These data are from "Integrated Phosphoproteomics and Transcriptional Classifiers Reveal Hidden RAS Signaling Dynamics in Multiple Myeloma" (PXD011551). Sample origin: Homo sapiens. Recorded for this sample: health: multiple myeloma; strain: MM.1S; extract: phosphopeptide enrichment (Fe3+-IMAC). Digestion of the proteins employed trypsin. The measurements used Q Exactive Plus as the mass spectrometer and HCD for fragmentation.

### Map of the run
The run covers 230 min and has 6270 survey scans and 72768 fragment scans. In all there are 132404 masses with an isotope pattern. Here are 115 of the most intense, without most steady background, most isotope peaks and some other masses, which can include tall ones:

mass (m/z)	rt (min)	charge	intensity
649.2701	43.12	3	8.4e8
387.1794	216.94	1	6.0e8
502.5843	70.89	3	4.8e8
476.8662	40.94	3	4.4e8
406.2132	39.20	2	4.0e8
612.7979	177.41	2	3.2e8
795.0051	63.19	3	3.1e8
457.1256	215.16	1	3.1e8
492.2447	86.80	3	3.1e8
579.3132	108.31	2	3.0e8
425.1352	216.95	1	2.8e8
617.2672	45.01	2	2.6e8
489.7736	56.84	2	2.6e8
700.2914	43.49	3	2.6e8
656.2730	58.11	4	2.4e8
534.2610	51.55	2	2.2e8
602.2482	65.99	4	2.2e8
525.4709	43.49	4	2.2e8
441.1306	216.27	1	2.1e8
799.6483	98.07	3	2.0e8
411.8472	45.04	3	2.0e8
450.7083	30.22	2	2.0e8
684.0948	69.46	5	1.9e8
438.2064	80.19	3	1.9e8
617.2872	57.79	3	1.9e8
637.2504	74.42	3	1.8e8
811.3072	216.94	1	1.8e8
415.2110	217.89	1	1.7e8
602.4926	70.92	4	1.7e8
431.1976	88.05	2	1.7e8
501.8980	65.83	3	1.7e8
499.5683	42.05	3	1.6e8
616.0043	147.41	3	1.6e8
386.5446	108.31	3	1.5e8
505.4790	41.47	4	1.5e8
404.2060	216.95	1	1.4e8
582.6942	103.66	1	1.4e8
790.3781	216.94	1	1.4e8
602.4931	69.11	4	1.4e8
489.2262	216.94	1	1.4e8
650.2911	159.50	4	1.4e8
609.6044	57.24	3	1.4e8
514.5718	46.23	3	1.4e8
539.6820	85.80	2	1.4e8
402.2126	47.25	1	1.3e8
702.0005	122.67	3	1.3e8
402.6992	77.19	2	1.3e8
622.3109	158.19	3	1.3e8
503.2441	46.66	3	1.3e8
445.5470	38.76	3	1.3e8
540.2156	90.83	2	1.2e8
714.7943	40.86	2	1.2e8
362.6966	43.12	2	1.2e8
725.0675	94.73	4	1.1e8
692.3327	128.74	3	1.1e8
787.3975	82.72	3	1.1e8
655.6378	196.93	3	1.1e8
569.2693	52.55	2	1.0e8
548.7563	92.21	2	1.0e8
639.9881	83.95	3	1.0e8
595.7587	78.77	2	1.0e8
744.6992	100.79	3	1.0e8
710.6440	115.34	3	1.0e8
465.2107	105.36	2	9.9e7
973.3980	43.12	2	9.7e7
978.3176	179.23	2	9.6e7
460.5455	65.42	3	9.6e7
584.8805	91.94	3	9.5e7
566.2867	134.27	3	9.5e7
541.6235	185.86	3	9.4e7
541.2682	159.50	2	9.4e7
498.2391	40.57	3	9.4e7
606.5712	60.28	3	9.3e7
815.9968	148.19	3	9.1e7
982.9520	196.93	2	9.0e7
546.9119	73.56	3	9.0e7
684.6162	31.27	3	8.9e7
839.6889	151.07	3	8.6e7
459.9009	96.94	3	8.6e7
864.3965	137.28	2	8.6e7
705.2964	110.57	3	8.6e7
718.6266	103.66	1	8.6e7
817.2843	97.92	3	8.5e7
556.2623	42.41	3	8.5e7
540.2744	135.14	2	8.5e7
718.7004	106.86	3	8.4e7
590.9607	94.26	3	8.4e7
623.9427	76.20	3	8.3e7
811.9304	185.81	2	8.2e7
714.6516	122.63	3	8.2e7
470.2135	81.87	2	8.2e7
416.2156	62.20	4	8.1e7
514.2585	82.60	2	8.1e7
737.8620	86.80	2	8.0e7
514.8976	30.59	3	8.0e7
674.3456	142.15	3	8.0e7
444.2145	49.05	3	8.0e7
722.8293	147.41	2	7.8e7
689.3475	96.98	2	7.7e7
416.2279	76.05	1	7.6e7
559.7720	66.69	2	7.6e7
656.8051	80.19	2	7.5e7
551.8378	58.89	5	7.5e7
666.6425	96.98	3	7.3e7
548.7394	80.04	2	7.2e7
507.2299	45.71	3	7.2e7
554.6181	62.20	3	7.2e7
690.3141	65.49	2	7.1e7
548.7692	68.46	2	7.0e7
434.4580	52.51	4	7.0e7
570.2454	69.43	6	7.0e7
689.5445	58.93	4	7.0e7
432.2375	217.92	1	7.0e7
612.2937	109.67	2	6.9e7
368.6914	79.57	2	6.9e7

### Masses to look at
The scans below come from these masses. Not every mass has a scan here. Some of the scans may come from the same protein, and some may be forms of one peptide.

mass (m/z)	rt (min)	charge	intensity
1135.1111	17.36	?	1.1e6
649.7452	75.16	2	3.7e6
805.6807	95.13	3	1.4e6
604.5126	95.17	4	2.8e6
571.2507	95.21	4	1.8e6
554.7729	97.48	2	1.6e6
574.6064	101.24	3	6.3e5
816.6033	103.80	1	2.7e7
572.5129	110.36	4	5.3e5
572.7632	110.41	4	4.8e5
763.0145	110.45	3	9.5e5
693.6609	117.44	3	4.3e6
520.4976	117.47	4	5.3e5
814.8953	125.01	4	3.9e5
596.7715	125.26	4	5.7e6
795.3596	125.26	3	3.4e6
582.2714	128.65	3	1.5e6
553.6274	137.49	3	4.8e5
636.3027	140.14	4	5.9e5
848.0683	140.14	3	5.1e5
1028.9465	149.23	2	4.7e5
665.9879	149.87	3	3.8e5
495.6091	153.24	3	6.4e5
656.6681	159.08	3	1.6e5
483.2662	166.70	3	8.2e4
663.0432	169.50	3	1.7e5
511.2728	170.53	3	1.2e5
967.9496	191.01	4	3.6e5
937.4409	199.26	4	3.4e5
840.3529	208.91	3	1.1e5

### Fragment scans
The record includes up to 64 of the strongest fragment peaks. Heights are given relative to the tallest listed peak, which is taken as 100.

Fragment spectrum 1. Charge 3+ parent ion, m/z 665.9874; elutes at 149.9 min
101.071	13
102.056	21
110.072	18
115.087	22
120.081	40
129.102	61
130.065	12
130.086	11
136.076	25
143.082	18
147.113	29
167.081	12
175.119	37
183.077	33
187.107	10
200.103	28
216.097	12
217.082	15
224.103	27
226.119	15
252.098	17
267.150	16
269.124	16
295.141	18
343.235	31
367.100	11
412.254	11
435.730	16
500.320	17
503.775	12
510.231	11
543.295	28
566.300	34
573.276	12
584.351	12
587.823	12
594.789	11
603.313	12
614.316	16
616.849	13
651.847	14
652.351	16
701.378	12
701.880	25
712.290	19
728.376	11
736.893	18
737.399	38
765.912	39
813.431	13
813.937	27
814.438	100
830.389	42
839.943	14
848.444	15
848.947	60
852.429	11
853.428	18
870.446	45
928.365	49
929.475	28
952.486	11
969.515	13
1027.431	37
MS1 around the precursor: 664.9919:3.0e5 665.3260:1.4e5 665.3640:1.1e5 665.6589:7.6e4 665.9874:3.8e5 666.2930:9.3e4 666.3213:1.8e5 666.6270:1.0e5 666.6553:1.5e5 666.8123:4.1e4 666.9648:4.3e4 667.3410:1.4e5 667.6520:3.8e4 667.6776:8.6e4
Interpretation: AALKEWNGVVSESDS[+79.9663]PVK
Certainty: 0.98
Assignments:
- y1, 147.113
- y3, 343.235
- y4, 510.231
- y6, 712.290
- y8, 928.365
- y9, 1027.431
- b2, 143.082
- b7, 813.431
- b8, 870.446
- b8^2, 435.730
- b9, 969.515
- y1-18, 129.102
- y1-17, 130.086
- y4-98, 412.254
- y6-98, 614.316
- y8-98, 830.389
- b8-18, 852.429
- b8-17, 853.428
- b9-17, 952.486
- a2, 115.087
- imm. E, 102.056

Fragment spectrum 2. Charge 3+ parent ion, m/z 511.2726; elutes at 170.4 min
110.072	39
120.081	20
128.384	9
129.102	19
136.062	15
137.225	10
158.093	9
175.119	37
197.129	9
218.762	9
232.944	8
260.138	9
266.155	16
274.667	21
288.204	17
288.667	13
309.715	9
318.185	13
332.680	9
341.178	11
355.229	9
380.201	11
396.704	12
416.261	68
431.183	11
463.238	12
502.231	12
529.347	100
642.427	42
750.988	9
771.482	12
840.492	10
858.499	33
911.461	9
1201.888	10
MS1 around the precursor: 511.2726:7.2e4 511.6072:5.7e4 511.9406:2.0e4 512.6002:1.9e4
Interpretation: KNHT[+79.9663]LSELLQLR
Certainty: 0.98
Assignments:
- y1, 175.119
- y2, 288.204
- y3, 416.261
- y4, 529.347
- y5, 642.427
- y6, 771.482
- y7, 858.499
- b3, 380.201
- b8^2, 502.231
- y1-17, 158.093
- y7-18, 840.492
- b4-98, 463.238
- b5-98^2, 288.667
- b7-98^2, 396.704
- imm. H, 110.072

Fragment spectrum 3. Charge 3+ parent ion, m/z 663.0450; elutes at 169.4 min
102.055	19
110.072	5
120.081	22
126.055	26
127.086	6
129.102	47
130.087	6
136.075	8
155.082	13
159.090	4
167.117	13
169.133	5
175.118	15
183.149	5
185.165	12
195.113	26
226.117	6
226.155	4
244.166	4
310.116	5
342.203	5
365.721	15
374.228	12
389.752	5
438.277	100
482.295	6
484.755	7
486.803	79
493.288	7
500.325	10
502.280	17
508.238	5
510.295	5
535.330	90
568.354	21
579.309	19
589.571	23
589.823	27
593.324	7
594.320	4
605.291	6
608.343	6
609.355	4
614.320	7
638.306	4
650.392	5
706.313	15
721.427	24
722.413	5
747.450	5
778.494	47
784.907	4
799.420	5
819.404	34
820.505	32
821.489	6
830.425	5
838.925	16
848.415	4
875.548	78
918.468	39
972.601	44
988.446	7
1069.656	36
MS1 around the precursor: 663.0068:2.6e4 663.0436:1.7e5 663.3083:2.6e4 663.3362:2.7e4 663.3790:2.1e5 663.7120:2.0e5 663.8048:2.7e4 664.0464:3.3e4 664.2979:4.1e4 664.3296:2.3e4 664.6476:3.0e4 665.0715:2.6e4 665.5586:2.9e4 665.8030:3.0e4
Interpretation: KT[+79.9663]PELGIVPPPPIPRPAK
Certainty: 0.90
Assignments:
- y5, 568.354
- y7, 778.494
- y7^2, 389.752
- y8, 875.548
- y8^2, 438.277
- y9, 972.601
- y9^2, 486.803
- y10, 1069.656
- y10^2, 535.330
- b2, 310.116
- b6, 706.313
- b7, 819.404
- b8, 918.468
- y1-18, 129.102
- y1-17, 130.087
- b6-98, 608.343
- b7-98, 721.427
- b8-98, 820.505
- internal-PP-28, 167.117
- internal-PP, 195.113
- internal-PELGI, 510.295
- imm. E, 102.055

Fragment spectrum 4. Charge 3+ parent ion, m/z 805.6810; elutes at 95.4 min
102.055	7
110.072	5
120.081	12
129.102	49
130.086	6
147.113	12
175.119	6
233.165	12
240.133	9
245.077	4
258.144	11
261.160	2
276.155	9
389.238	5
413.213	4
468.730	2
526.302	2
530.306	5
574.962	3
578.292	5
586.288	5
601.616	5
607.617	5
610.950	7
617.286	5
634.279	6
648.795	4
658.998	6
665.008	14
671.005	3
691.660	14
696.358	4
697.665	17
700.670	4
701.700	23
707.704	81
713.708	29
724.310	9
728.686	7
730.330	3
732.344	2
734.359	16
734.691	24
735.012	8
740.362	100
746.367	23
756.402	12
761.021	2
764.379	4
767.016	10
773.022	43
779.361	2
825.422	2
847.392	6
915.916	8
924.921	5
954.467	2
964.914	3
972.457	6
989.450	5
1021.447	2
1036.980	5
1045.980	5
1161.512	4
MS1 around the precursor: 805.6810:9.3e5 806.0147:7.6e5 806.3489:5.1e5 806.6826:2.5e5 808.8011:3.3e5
Interpretation: TLRESDSAEGDEAES[+79.9663]PEQQVR picked at isotope +2
Certainty: 0.90
Assignments:
- y1, 175.119
- y4, 530.306
- y6, 756.402
- b9, 989.450
- b11, 1161.512
- y7-98, 825.422
- y7-98^2, 413.213
- y8-98, 954.467
- imm. E, 102.055

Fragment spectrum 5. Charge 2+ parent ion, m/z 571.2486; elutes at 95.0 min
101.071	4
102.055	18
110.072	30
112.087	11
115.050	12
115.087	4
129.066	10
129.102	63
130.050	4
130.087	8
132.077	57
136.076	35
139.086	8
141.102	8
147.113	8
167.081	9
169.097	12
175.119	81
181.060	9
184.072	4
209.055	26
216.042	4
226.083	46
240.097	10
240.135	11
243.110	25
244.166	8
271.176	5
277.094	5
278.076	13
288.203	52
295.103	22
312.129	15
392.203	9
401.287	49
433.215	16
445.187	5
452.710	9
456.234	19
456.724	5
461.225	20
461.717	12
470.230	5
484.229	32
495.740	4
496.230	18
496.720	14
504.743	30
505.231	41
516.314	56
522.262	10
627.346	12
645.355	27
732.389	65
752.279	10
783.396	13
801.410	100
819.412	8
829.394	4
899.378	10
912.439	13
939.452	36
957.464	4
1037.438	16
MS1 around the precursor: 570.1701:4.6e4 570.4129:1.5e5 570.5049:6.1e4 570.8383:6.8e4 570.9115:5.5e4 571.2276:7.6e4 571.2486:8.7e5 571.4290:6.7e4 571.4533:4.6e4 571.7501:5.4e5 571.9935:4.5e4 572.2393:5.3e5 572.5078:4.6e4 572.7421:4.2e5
Interpretation: NQS[+79.9663]SEDILR
Certainty: 0.99
Assignments:
- y1, 175.119
- y2, 288.203
- y3, 401.287
- y4, 516.314
- y5, 645.355
- y6, 732.389
- b2, 243.110
- y2-17, 271.176
- y5-18, 627.346
- y7-98, 801.410
- b2-17, 226.083
- b3-98, 312.129
- precursor-98^2, 522.262
- imm. Q, 101.071
- imm. E, 102.055
- imm. R-17, 112.087

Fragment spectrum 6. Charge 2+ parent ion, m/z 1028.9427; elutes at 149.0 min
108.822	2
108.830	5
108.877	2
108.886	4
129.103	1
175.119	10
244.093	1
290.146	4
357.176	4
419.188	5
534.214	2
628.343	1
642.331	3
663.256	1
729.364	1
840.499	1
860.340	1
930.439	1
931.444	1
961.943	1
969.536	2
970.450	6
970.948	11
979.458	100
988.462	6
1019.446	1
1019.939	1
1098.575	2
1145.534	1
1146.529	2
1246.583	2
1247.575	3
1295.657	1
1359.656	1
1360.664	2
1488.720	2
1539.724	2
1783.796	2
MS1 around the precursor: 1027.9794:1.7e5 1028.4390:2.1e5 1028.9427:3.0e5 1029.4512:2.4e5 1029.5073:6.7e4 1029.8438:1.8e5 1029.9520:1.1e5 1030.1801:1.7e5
Interpretation: RTIQEVLEEQS[+79.9663]EDEDR picked at isotope +1
Certainty: 0.99
Assignments:
- y1, 175.119
- y2, 290.146
- y3, 419.188
- y4, 534.214
- y5, 663.256
- b5, 628.343
- b7, 840.499
- b8, 969.536
- b9, 1098.575
- y7-98, 860.340
- b11-98, 1295.657
- b13-98, 1539.724
- b15-98, 1783.796
- precursor-98^2, 979.458
- precursor-18^2, 1019.446
- precursor-17^2, 1019.939
- internal-QEV, 357.176

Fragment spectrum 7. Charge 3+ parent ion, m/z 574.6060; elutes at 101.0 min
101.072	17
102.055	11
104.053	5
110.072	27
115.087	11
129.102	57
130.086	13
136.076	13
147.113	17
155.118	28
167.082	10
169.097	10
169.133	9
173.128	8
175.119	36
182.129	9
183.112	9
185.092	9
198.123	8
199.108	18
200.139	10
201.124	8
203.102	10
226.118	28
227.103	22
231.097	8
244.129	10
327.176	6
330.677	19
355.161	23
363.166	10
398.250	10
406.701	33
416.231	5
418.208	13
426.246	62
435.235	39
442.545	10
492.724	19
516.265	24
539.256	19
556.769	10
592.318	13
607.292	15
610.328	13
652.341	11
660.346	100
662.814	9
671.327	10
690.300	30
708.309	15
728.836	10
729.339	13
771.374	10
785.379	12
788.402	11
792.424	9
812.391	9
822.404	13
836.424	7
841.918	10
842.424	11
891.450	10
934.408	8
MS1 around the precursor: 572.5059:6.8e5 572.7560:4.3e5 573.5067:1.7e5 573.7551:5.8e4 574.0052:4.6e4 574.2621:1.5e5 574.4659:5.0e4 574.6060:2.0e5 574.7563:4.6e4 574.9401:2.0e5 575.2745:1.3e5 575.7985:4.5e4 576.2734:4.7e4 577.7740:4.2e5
Interpretation: RTS[+79.9663]VPSPEQPQPYR
Certainty: 0.75
Not ruled out: RT[+79.9663]SVPSPEQPQPYR (0.20)
Assignments (best match):
- y1, 175.119
- y3, 435.235
- y5, 660.346
- y5^2, 330.677
- y6, 788.402
- b6, 708.309
- b8, 934.408
- y3-17, 418.208
- y6-17, 771.374
- b3-98, 327.176
- b4-98, 426.246
- b6-98, 610.328
- b6-18, 690.300
- b8-98, 836.424
- internal-PEQ, 355.161
- imm. Q, 101.072
- imm. E, 102.055
- imm. Y, 136.076

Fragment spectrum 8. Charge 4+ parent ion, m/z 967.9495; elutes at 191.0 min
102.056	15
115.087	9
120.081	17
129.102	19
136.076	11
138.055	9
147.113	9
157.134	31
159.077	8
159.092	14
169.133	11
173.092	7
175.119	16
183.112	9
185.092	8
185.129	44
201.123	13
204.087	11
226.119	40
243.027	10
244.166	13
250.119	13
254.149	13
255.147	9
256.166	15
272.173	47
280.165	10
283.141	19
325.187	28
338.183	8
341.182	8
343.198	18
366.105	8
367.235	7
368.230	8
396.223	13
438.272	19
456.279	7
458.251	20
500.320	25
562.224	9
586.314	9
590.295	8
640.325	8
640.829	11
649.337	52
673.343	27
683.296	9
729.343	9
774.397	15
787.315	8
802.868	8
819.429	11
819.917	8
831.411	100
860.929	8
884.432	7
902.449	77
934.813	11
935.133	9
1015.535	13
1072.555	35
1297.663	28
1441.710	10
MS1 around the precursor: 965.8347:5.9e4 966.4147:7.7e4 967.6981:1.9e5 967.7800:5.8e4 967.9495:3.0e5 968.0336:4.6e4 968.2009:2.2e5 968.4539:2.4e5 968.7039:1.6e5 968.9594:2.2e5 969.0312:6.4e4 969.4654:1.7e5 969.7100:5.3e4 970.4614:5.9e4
Interpretation: ALASIYSPDHSSNNFSSS[+79.9663]PSTPVGSPQGLAGTSQWPR picked at isotope +1
Certainty: 0.45
Not ruled out: ALASIYSPDHSSNNFSSSPST[+79.9663]PVGSPQGLAGTSQWPR picked at isotope +1 (0.20); ALASIYSPDHSSNNFSS[+79.9663]SPSTPVGSPQGLAGTSQWPR picked at isotope +1 (0.10); ALASIYSPDHSSNNFS[+79.9663]SSPSTPVGSPQGLAGTSQWPR picked at isotope +1 (0.10); none of these (0.15)
Assignments (best match):
- y1, 175.119
- y2, 272.173
- y3, 458.251
- y4, 586.314
- y5, 673.343
- y6, 774.397
- y7, 831.411
- y8, 902.449
- y9, 1015.535
- y10, 1072.555
- y12, 1297.663
- y12^2, 649.337
- y14, 1441.710
- y16^2, 819.429
- b2, 185.129
- b3, 256.166
- b4, 343.198
- b5, 456.279
- b14^2, 729.343
- b15^2, 802.868
- y2-17, 255.147
- y8-18, 884.432
- y12-18^2, 640.325
- y12-17^2, 640.829
- b4-18, 325.187
- b5-18, 438.272
- a2, 157.134
- internal-AS, 159.077
- internal-SI-18, 183.112
- internal-SP, 185.092
- internal-SI, 201.123
- internal-PQ, 226.119
- internal-PVG, 254.149
- internal-PQG, 283.141
- internal-PVGS, 341.182
- internal-PQGL, 396.223
- imm. F, 120.081
- imm. Y, 136.076
- imm. W, 159.092

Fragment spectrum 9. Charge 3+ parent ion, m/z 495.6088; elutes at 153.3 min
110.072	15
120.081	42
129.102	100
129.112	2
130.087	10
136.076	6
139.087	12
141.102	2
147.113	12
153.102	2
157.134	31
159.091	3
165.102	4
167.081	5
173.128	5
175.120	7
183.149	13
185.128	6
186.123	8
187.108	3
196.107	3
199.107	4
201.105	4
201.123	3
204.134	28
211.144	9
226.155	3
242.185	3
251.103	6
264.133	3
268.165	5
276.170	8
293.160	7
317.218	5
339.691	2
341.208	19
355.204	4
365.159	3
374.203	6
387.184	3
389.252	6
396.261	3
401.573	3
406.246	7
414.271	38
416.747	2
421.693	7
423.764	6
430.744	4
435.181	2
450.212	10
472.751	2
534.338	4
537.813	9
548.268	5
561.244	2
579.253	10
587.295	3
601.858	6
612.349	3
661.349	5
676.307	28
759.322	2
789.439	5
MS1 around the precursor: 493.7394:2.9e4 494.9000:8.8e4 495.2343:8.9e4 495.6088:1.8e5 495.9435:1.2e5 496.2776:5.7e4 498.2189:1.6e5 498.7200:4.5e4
Interpretation: ALKPMHS[+79.9663]LIPLGK
Certainty: 0.99
Assignments:
- y1, 147.113
- y2, 204.134
- y3, 317.218
- y4, 414.271
- y8^2, 472.751
- b2, 185.128
- b6^2, 339.691
- y1-18, 129.102
- y1-17, 130.087
- y2-18, 186.123
- y2-17, 187.108
- y4-18, 396.261
- y8-98^2, 423.764
- y10-98^2, 537.813
- y11-98^2, 601.858
- b6-17, 661.349
- b7-98^2, 374.203
- b8-98^2, 430.744
- a2, 157.134
- internal-PLG, 268.165
- internal-PMHS[+79.9663]LI, 759.322
- imm. H, 110.072

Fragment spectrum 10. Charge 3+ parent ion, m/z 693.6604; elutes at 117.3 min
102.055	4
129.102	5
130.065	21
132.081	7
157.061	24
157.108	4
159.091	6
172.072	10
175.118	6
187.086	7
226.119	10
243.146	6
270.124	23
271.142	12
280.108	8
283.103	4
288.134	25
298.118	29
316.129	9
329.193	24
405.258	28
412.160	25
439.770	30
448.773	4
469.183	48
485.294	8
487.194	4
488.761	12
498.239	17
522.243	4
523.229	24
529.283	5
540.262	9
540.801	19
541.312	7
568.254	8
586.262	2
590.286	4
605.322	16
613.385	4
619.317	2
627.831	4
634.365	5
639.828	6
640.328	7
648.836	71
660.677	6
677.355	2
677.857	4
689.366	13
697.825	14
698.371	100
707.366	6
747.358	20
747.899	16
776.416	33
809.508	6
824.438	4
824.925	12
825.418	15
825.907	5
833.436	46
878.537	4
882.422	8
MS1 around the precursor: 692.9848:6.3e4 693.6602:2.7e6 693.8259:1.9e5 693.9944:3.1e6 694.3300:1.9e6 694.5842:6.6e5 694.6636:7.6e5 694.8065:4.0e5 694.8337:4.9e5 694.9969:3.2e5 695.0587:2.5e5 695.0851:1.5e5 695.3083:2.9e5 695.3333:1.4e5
Interpretation: EWNGVVSESDS[+79.9663]PVKRPGR
Certainty: 0.95
Assignments:
- y1, 175.118
- y3, 329.193
- y4, 485.294
- y5, 613.385
- y7, 809.508
- y7^2, 405.258
- y8^2, 488.761
- y12^2, 697.825
- y13^2, 747.358
- y16^2, 882.422
- b2, 316.129
- b4, 487.194
- b5, 586.262
- y1-18, 157.108
- y8-98, 878.537
- y8-98^2, 439.770
- y10-98^2, 540.801
- y11-98^2, 605.322
- y12-98^2, 648.836
- y13-98^2, 698.371
- y14-98^2, 747.899
- y15-98^2, 776.416
- y16-98^2, 833.436
- b2-18, 298.118
- b3-18, 412.160
- b4-18, 469.183
- b5-18, 568.254
- a1, 102.055
- a2, 288.134
- internal-NG, 172.072
- internal-NGV, 271.142
- imm. W, 159.091

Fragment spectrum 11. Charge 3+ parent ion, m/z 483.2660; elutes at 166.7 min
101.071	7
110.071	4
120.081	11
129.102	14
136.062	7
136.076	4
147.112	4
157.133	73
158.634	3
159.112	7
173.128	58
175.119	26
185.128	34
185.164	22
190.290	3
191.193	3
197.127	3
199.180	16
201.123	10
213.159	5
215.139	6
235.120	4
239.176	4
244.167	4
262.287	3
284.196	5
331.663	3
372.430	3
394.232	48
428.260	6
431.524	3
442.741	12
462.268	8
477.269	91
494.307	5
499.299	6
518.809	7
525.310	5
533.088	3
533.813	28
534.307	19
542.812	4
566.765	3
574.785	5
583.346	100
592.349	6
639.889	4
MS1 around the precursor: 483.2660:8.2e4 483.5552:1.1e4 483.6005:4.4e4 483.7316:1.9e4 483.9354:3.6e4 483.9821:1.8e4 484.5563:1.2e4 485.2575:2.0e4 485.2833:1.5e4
Interpretation: ALVLPS[+79.9663]PRPYVR
Certainty: 0.85
Not ruled out: none of these (0.15)
Assignments:
- y1, 175.119
- y4, 534.307
- y6^2, 394.232
- b2, 185.128
- b3, 284.196
- y9-98^2, 533.813
- y10-98^2, 583.346
- y11-98^2, 639.889
- a2, 157.133
- internal-LV-28, 185.164
- internal-LV, 213.159
- imm. Y, 136.076

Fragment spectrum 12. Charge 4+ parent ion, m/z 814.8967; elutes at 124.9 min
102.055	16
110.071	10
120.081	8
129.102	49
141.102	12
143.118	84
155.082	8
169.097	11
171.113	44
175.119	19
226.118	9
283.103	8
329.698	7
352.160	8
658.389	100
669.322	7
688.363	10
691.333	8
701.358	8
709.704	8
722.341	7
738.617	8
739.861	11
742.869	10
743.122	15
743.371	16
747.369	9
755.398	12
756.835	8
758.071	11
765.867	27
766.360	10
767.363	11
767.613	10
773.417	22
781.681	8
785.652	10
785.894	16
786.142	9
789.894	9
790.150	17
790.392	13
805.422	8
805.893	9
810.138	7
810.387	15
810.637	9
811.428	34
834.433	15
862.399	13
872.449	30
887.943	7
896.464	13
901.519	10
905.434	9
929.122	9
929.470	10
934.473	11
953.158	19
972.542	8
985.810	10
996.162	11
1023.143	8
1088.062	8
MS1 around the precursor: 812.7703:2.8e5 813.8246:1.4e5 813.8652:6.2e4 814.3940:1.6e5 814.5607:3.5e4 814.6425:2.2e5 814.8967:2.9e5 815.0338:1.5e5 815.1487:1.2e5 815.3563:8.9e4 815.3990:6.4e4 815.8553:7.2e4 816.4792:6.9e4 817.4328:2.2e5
Interpretation: unknown

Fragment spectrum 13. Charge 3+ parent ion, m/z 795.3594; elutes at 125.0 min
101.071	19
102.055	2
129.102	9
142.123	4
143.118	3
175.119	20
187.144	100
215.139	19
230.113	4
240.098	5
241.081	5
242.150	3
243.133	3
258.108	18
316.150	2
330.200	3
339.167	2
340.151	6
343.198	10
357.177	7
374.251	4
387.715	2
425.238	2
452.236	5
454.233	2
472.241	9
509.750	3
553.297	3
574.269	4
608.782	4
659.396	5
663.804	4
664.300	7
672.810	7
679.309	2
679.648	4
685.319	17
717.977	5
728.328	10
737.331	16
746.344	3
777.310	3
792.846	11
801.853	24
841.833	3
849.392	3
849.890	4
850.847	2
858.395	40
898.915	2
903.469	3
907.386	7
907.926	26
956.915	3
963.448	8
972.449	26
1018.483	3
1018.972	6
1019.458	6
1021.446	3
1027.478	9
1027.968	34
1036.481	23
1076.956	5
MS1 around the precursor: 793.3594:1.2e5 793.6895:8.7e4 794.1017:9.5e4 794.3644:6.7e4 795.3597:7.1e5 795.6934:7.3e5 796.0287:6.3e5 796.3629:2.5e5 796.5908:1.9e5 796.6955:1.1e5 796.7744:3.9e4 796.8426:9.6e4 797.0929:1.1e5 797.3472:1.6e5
Interpretation: TIQEVLEEQS[+79.9663]EDEDREAKR
Certainty: 0.99
Assignments:
- y1, 175.119
- y3, 374.251
- y5, 659.396
- y5^2, 330.200
- y6^2, 387.715
- y7, 903.469
- y7^2, 452.236
- y8, 1018.483
- y8^2, 509.750
- y9^2, 574.269
- y13^2, 850.847
- y14^2, 907.386
- y15^2, 956.915
- y16^2, 1021.446
- b2, 215.139
- b3, 343.198
- b4, 472.241
- y10-98^2, 608.782
- y11-98^2, 672.810
- y12-98^2, 737.331
- y12-18^2, 777.310
- y13-98^2, 801.853
- y13-18^2, 841.833
- y14-98^2, 858.395
- y15-98^2, 907.926
- y16-98^2, 972.449
- y17-98^2, 1036.481
- y17-17^2, 1076.956
- b4-18, 454.233
- b5-18, 553.297
- a2, 187.144
- internal-QE-28, 230.113
- internal-QE-18, 240.098
- internal-IQ, 242.150
- internal-LE, 243.133
- internal-QE, 258.108
- internal-QEV-18, 339.167
- internal-QEV, 357.177
- imm. Q, 101.071
- imm. E, 102.055

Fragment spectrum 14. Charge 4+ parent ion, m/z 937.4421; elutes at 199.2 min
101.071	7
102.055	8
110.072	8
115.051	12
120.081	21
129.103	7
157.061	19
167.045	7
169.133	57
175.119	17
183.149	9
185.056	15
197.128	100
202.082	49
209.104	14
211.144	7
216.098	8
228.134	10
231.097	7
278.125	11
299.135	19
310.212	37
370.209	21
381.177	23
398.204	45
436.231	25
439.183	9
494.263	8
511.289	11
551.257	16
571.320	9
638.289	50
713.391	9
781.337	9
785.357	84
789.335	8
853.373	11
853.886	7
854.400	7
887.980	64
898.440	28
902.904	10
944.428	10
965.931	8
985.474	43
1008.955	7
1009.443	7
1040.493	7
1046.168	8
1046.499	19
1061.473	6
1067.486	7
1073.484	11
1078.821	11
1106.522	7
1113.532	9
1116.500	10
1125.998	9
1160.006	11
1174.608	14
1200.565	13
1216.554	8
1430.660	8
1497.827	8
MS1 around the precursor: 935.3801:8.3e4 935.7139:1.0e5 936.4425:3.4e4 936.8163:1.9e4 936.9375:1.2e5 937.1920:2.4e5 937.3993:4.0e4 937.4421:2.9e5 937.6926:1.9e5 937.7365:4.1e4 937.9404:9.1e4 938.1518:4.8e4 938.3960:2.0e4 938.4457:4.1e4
Interpretation: SNPVIPISSSNHSARS[+79.9663]PFEGAVTESQSLFSDNFR picked at isotope +2
Certainty: 0.35
Not ruled out: SNPVIPIS[+79.9663]SSNHSARSPFEGAVTESQSLFSDNFR picked at isotope +2 (0.15); SNPVIPISS[+79.9663]SNHSARSPFEGAVTESQSLFSDNFR picked at isotope +2 (0.15); SNPVIPISSS[+79.9663]NHSARSPFEGAVTESQSLFSDNFR picked at isotope +2 (0.10); none of these (0.25)
Assignments (best match):
- y1, 175.119
- y3, 436.231
- y4, 551.257
- y5, 638.289
- y6, 785.357
- y7, 898.440
- y8, 985.474
- y9, 1113.532
- y10, 1200.565
- y12, 1430.660
- y29^3, 1078.821
- b2, 202.082
- b3, 299.135
- b4, 398.204
- b5, 511.289
- b2-17, 185.056
- b4-17, 381.177
- b5-17, 494.263
- a4, 370.209
- internal-PV-28, 169.133
- internal-IP-28, 183.149
- internal-PV, 197.128
- internal-IP, 211.144
- internal-SQ, 216.098
- internal-GAV, 228.134
- internal-TE, 231.097
- internal-PVI, 310.212
- imm. Q, 101.071
- imm. E, 102.055
- imm. H, 110.072
- imm. F, 120.081

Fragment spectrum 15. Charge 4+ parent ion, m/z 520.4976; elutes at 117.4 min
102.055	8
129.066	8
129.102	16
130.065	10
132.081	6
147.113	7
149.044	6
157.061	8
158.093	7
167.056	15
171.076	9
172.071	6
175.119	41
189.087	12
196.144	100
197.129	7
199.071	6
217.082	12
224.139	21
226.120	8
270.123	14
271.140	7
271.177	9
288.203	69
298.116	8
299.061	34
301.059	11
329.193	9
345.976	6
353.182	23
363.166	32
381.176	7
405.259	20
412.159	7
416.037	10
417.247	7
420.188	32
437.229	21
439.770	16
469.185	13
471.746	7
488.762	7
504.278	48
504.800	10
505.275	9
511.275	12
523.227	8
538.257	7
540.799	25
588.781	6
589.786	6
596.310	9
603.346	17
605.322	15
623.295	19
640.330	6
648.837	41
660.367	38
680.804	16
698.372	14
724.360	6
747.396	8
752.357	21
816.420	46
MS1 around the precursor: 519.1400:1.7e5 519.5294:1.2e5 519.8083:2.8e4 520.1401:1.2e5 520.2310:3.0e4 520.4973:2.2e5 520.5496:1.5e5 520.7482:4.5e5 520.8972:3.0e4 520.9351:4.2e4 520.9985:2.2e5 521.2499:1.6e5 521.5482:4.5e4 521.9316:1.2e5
The same neutral mass as scan 10, at another charge and at about the same time. Shared peaks include scan 10's y1, y3, y7^2 and y8^2.
Interpretation: EWNGVVSESDS[+79.9663]PVKRPGR
Certainty: 0.90
Assignments:
- y1, 175.119
- y3, 329.193
- y7^2, 405.259
- y8^2, 488.762
- y10^2, 589.786
- y1-17, 158.093
- y8-98^2, 439.770
- y10-98^2, 540.799
- y11-98^2, 605.322
- y12-98^2, 648.837
- y13-98^2, 698.372
- b2-18, 298.116
- b3-18, 412.159
- b4-18, 469.185
- a1, 102.055
- internal-NGV, 271.140

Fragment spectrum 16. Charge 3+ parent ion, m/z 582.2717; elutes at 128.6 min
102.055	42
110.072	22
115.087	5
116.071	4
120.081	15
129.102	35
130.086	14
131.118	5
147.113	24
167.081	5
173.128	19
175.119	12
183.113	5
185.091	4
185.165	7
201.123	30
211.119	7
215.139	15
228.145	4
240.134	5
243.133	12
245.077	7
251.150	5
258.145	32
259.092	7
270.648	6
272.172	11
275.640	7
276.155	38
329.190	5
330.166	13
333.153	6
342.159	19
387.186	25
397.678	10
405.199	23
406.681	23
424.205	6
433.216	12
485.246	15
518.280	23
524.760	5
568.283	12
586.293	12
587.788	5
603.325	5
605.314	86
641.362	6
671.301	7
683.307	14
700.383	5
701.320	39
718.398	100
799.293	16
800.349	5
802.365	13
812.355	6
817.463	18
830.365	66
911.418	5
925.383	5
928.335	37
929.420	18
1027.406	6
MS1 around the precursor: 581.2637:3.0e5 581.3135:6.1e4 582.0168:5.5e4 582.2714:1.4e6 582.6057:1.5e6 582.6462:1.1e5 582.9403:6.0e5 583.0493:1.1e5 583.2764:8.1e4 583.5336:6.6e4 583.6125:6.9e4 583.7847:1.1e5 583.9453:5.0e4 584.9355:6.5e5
Interpretation: ARTS[+79.9663]STDEVLSLEEK
Certainty: 0.50
Not ruled out: ARTSS[+79.9663]TDEVLSLEEK (0.35); ARTSST[+79.9663]DEVLSLEEK (0.10)
Assignments (best match):
- y1, 147.113
- y2, 276.155
- y3, 405.199
- y4, 518.280
- y5, 605.314
- y6, 718.398
- y7, 817.463
- b2, 228.145
- b3, 329.190
- b7, 799.293
- b8, 928.335
- b9, 1027.406
- y1-18, 129.102
- y1-17, 130.086
- y2-18, 258.145
- y3-18, 387.186
- y6-18, 700.383
- b2-17, 211.119
- b5-98, 485.246
- b6-98, 586.293
- b7-98, 701.320
- b8-98, 830.365
- b9-98, 929.420
- internal-LS-28, 173.128
- internal-LS-18, 183.113
- internal-LS, 201.123
- internal-LE-28, 215.139
- internal-LE, 243.133
- internal-DE, 245.077
- internal-EE, 259.092
- internal-SLE, 330.166
- imm. E, 102.055

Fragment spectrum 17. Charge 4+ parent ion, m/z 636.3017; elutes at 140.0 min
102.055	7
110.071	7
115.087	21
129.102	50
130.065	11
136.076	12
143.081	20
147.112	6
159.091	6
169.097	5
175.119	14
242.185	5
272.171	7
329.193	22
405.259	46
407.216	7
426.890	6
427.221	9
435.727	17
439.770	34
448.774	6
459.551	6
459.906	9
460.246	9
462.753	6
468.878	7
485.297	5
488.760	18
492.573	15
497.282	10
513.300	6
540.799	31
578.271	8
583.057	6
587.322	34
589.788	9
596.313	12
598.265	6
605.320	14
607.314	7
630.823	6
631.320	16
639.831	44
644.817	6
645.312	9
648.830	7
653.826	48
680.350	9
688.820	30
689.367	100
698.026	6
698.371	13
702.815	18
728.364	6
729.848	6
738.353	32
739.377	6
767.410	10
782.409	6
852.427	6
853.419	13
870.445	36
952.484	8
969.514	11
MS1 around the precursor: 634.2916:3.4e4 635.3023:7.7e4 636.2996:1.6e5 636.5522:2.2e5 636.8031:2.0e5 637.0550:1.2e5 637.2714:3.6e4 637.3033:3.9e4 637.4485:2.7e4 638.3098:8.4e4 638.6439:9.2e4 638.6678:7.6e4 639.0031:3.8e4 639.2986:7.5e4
Compared with scan 15, the neutral mass is about 463.22 Da heavier. Shared peaks include that scan's y1, y3, y7^2, y8^2 and y10^2.
Interpretation: AALKEWNGVVS[+79.9663]ESDS[+79.9663]PVKRPGR
Certainty: 0.99
Assignments:
- y1, 175.119
- y3, 329.193
- y4, 485.297
- y7^2, 405.259
- y8^2, 488.760
- y10^2, 589.788
- b2, 143.081
- b5, 513.300
- b7^2, 407.216
- b8, 870.445
- b8^2, 435.727
- b9, 969.514
- y8-98^2, 439.770
- y9-98^2, 497.282
- y10-98^2, 540.799
- y11-98^2, 605.320
- y12-98^2, 688.820
- y13-98^2, 738.353
- b8-17, 853.419
- b9-17, 952.484
- a2, 115.087
- internal-LK, 242.185
- imm. E, 102.055
- imm. W, 159.091

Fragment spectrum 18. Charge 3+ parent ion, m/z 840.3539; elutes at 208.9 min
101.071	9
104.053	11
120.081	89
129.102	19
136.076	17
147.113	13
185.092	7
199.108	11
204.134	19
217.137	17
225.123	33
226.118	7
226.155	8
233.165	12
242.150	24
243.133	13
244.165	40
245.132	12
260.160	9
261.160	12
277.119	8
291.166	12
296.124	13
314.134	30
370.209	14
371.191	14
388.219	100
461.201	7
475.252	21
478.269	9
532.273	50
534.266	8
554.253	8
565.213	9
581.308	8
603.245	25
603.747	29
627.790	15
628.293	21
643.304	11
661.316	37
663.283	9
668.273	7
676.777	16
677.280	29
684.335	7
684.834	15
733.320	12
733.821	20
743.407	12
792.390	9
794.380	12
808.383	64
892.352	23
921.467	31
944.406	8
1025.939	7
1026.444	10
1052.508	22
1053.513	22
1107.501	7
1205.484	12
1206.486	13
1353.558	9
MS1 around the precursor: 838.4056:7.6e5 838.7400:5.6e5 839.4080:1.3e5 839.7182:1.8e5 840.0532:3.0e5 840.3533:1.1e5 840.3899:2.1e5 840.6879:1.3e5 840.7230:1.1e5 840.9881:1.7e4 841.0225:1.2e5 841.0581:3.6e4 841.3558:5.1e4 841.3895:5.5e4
Interpretation: SLQYGAEET[+79.9663]PLAGS[+79.9663]YGAADSFPK
Certainty: 0.30
Not ruled out: S[+79.9663]LQYGAEETPLAGS[+79.9663]YGAADSFPK (0.05); S[+79.9663]LQYGAEET[+79.9663]PLAGSYGAADSFPK (0.05); none of these (0.60)
Assignments (best match):
- y1, 147.113
- y2, 244.165
- y4, 478.269
- y8, 792.390
- y1-18, 129.102
- y2-18, 226.155
- imm. Q, 101.071
- imm. F, 120.081
- imm. Y, 136.076

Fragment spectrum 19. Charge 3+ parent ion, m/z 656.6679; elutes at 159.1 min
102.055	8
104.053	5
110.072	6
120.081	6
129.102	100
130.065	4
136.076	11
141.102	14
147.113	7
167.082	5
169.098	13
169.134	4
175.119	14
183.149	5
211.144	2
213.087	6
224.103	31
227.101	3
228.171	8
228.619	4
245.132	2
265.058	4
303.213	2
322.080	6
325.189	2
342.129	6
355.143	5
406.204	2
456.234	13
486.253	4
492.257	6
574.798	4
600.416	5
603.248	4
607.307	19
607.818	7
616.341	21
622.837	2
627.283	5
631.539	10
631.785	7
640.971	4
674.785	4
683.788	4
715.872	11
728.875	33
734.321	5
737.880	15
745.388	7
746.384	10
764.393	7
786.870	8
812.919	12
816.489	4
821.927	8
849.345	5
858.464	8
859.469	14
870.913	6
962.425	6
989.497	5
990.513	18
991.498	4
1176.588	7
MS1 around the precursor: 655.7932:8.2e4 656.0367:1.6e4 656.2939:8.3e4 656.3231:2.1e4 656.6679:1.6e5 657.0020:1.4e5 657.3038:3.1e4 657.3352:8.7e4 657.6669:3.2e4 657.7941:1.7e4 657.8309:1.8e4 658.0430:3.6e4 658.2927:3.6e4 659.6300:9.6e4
Interpretation: VKPAPDETS[+79.9663]FSEALLKR
Certainty: 0.55
Not ruled out: VKPAPDET[+79.9663]SFSEALLKR (0.30); none of these (0.15)
Assignments (best match):
- y1, 175.119
- y2, 303.213
- y5, 600.416
- y7, 816.489
- y13^2, 786.870
- y15^2, 870.913
- b2, 228.171
- y10-18^2, 607.307
- y13-98^2, 737.880
- y15-98^2, 821.927
- b2-17, 211.144
- imm. E, 102.055
- imm. F, 120.081

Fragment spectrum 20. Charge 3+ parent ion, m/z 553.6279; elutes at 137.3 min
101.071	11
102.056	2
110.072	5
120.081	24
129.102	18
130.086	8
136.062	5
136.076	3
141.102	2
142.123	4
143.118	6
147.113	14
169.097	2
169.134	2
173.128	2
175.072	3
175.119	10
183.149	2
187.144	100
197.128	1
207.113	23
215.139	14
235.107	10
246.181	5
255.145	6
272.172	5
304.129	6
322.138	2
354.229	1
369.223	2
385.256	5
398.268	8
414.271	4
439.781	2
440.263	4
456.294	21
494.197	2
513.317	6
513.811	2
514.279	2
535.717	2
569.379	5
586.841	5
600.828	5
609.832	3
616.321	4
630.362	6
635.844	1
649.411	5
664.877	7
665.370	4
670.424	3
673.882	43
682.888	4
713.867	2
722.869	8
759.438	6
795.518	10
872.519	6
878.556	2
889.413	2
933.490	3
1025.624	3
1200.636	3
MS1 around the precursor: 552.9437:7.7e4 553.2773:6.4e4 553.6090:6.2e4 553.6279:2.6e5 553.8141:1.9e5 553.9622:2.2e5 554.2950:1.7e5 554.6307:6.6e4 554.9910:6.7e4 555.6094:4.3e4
Interpretation: TLSSFFT[+79.9663]PRKPAVK
Certainty: 0.99
Assignments:
- y1, 147.113
- y2, 246.181
- y4, 414.271
- y7, 795.518
- y7^2, 398.268
- y10^2, 635.844
- y12^2, 722.869
- b2, 215.139
- y1-18, 129.102
- y1-17, 130.086
- y8-98, 878.556
- y8-98^2, 439.781
- y9-98, 1025.624
- y9-98^2, 513.317
- y11-98^2, 630.362
- y12-98^2, 673.882
- y12-18^2, 713.867
- b2-18, 197.128
- a2, 187.144
- internal-PA-28, 141.102
- internal-PA, 169.097
- internal-SS, 175.072
- internal-SF-28, 207.113
- internal-SF, 235.107
- internal-SSF-18, 304.129
- internal-SSF, 322.138
- internal-PRKPAV, 649.411
- imm. F, 120.081

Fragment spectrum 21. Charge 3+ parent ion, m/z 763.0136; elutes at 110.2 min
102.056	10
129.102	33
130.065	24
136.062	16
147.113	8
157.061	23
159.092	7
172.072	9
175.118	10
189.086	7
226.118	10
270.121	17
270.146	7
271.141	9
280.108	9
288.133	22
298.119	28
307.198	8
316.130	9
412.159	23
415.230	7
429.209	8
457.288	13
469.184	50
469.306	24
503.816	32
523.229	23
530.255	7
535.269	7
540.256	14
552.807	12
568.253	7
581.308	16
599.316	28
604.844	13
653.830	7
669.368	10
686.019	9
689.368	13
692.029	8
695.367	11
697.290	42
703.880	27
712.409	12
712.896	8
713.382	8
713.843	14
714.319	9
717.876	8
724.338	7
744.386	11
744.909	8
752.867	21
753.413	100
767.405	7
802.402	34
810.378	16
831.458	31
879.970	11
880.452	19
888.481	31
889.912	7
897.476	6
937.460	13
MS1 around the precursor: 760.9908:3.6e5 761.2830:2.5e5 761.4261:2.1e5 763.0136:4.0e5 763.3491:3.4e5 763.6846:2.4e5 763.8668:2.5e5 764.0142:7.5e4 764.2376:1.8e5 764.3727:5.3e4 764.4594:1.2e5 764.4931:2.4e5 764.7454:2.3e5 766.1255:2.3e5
Interpretation: EWNGVVS[+79.9663]ESDS[+79.9663]PVKRPGRK
Certainty: 0.99
Assignments:
- y1, 147.113
- y4, 457.288
- y5^2, 307.198
- y8^2, 469.306
- y9^2, 552.807
- y11^2, 653.830
- b2, 316.130
- y1-18, 129.102
- y9-98^2, 503.816
- y11-98^2, 604.844
- y12-98^2, 669.368
- y13-98^2, 752.867
- y14-98^2, 802.402
- y16-98^2, 880.452
- y17-98^2, 937.460
- b2-18, 298.119
- b3-18, 412.159
- b4-18, 469.184
- b5-18, 568.253
- a1, 102.056
- a2, 288.133
- internal-NGV, 271.141
- imm. W, 159.092

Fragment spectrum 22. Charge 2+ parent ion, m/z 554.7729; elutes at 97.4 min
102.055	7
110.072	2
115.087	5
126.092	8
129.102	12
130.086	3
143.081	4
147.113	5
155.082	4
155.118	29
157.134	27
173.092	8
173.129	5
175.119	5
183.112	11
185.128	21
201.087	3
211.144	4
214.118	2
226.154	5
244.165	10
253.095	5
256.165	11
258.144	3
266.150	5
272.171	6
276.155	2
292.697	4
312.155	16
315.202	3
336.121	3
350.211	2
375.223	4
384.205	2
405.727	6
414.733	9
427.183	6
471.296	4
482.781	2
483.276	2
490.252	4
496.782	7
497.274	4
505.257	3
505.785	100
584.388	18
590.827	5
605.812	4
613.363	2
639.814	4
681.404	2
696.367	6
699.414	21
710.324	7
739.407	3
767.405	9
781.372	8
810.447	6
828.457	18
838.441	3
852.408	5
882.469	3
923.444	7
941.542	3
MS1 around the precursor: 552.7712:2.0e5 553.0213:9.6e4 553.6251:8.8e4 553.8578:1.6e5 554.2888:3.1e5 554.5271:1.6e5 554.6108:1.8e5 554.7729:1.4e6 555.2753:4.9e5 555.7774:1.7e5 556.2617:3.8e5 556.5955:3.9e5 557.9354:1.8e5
Interpretation: S[+79.9663]LEDLRAPK
Certainty: 0.99
Assignments:
- y1, 147.113
- y2, 244.165
- y3, 315.202
- y5, 584.388
- y5^2, 292.697
- y6, 699.414
- y6^2, 350.211
- y7, 828.457
- y7^2, 414.733
- y8, 941.542
- y1-18, 129.102
- y1-17, 130.086
- y2-18, 226.154
- y6-18, 681.404
- y7-18, 810.447
- y7-18^2, 405.727
- b2-98, 183.112
- b3-98, 312.155
- b4-98, 427.183
- b6-98, 696.367
- b7-98, 767.405
- b7-98^2, 384.205
- a2, 253.095
- precursor-98^2, 505.785
- imm. E, 102.055

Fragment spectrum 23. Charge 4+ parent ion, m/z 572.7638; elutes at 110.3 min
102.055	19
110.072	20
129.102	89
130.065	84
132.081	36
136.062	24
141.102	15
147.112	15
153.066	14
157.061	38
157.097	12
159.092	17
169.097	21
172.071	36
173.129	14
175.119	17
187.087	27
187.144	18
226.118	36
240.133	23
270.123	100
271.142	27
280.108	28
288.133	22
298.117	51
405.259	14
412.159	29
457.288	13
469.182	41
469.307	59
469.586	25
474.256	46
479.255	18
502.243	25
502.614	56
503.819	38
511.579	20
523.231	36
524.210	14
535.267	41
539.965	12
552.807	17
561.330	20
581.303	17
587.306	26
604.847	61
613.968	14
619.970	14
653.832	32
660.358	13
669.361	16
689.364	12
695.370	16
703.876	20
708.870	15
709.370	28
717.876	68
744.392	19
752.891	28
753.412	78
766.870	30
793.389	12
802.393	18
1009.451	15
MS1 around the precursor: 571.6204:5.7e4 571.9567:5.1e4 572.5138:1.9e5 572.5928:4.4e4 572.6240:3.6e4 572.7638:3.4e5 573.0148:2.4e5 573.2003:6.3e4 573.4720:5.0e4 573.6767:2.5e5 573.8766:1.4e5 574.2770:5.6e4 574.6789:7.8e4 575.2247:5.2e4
Interpretation: EWNGVVS[+79.9663]ESDS[+79.9663]PVKRPGRK picked at isotope +1
Certainty: 0.98
Assignments:
- y1, 147.112
- y4, 457.288
- y8^2, 469.307
- y9^2, 552.807
- y11^2, 653.832
- y1-18, 129.102
- y9-98^2, 503.819
- y10-98^2, 561.330
- y11-98^2, 604.847
- y12-98^2, 669.361
- y14-98^2, 802.393
- b2-18, 298.117
- b3-18, 412.159
- b4-18, 469.182
- a1, 102.055
- a2, 288.133
- internal-NGV, 271.142
- imm. W, 159.092

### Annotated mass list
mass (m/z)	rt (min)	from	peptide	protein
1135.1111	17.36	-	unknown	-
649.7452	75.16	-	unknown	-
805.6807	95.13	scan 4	TLRESDSAEGDEAES[+79.9663]PEQQVR picked at isotope +2	DENND1A
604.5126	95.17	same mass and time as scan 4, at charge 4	TLRESDSAEGDEAES[+79.9663]PEQQVR picked at isotope +2	DENND1A
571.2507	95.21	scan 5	NQS[+79.9663]SEDILR	TP53BP2
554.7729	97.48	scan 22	S[+79.9663]LEDLRAPK	DENND1A
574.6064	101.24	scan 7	RTS[+79.9663]VPSPEQPQPYR (site uncertain)	DENND1A
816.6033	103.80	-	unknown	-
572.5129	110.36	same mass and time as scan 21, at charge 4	EWNGVVS[+79.9663]ESDS[+79.9663]PVKRPGRK	LIG1
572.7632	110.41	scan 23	EWNGVVS[+79.9663]ESDS[+79.9663]PVKRPGRK picked at isotope +1	LIG1
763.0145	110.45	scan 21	EWNGVVS[+79.9663]ESDS[+79.9663]PVKRPGRK	LIG1
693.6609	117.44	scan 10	EWNGVVSESDS[+79.9663]PVKRPGR	LIG1
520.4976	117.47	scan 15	EWNGVVSESDS[+79.9663]PVKRPGR	LIG1
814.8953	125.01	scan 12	unknown	-
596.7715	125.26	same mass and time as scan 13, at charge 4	TIQEVLEEQS[+79.9663]EDEDREAKR	LIG1
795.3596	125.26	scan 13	TIQEVLEEQS[+79.9663]EDEDREAKR	LIG1
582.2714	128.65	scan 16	ARTS[+79.9663]STDEVLSLEEK (site uncertain)	TCF3
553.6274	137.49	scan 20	TLSSFFT[+79.9663]PRKPAVK	LIG1
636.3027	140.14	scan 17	AALKEWNGVVS[+79.9663]ESDS[+79.9663]PVKRPGR	LIG1
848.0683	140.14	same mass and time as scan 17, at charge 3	AALKEWNGVVS[+79.9663]ESDS[+79.9663]PVKRPGR	LIG1
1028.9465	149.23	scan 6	RTIQEVLEEQS[+79.9663]EDEDR picked at isotope +1	LIG1
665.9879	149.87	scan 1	AALKEWNGVVSESDS[+79.9663]PVK	LIG1
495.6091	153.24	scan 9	ALKPMHS[+79.9663]LIPLGK	LRBA
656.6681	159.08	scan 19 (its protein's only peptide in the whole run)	VKPAPDETS[+79.9663]FSEALLKR (site uncertain)	ILF2 (rests on one peptide)
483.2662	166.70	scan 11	ALVLPS[+79.9663]PRPYVR	LIG1
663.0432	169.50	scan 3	KT[+79.9663]PELGIVPPPPIPRPAK	DENND1A
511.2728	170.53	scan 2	KNHT[+79.9663]LSELLQLR	TRIM47
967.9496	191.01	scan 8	ALASIYSPDHSSNNFSSS[+79.9663]PSTPVGSPQGLAGTSQWPR picked at isotope +1 (only a guess)	TCF3 (or a close relative), if the peptide is right
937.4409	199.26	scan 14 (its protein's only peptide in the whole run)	SNPVIPISSSNHSARS[+79.9663]PFEGAVTESQSLFSDNFR picked at isotope +2 (only a guess)	CNOT4, if the peptide is right (rests on one peptide)
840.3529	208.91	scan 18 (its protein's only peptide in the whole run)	SLQYGAEET[+79.9663]PLAGS[+79.9663]YGAADSFPK (only a guess)	RRAGC, if the peptide is right (rests on one peptide)

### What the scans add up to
- Scans 1, 6, 10, 11, 13, 15, 17, 20, 21 and 23: 8 peptides of DNA ligase 1 (LIG1, P18858). These scans cover residues 37-59, 131-150, 227-240 and 814-825 of its 919 residues.
- Scans 3, 4, 7 and 22: 4 peptides of DENN domain-containing protein 1A (DENND1A, Q8TEH3). These scans cover residues 518-552, 592-600 and 706-723 of its 1009 residues.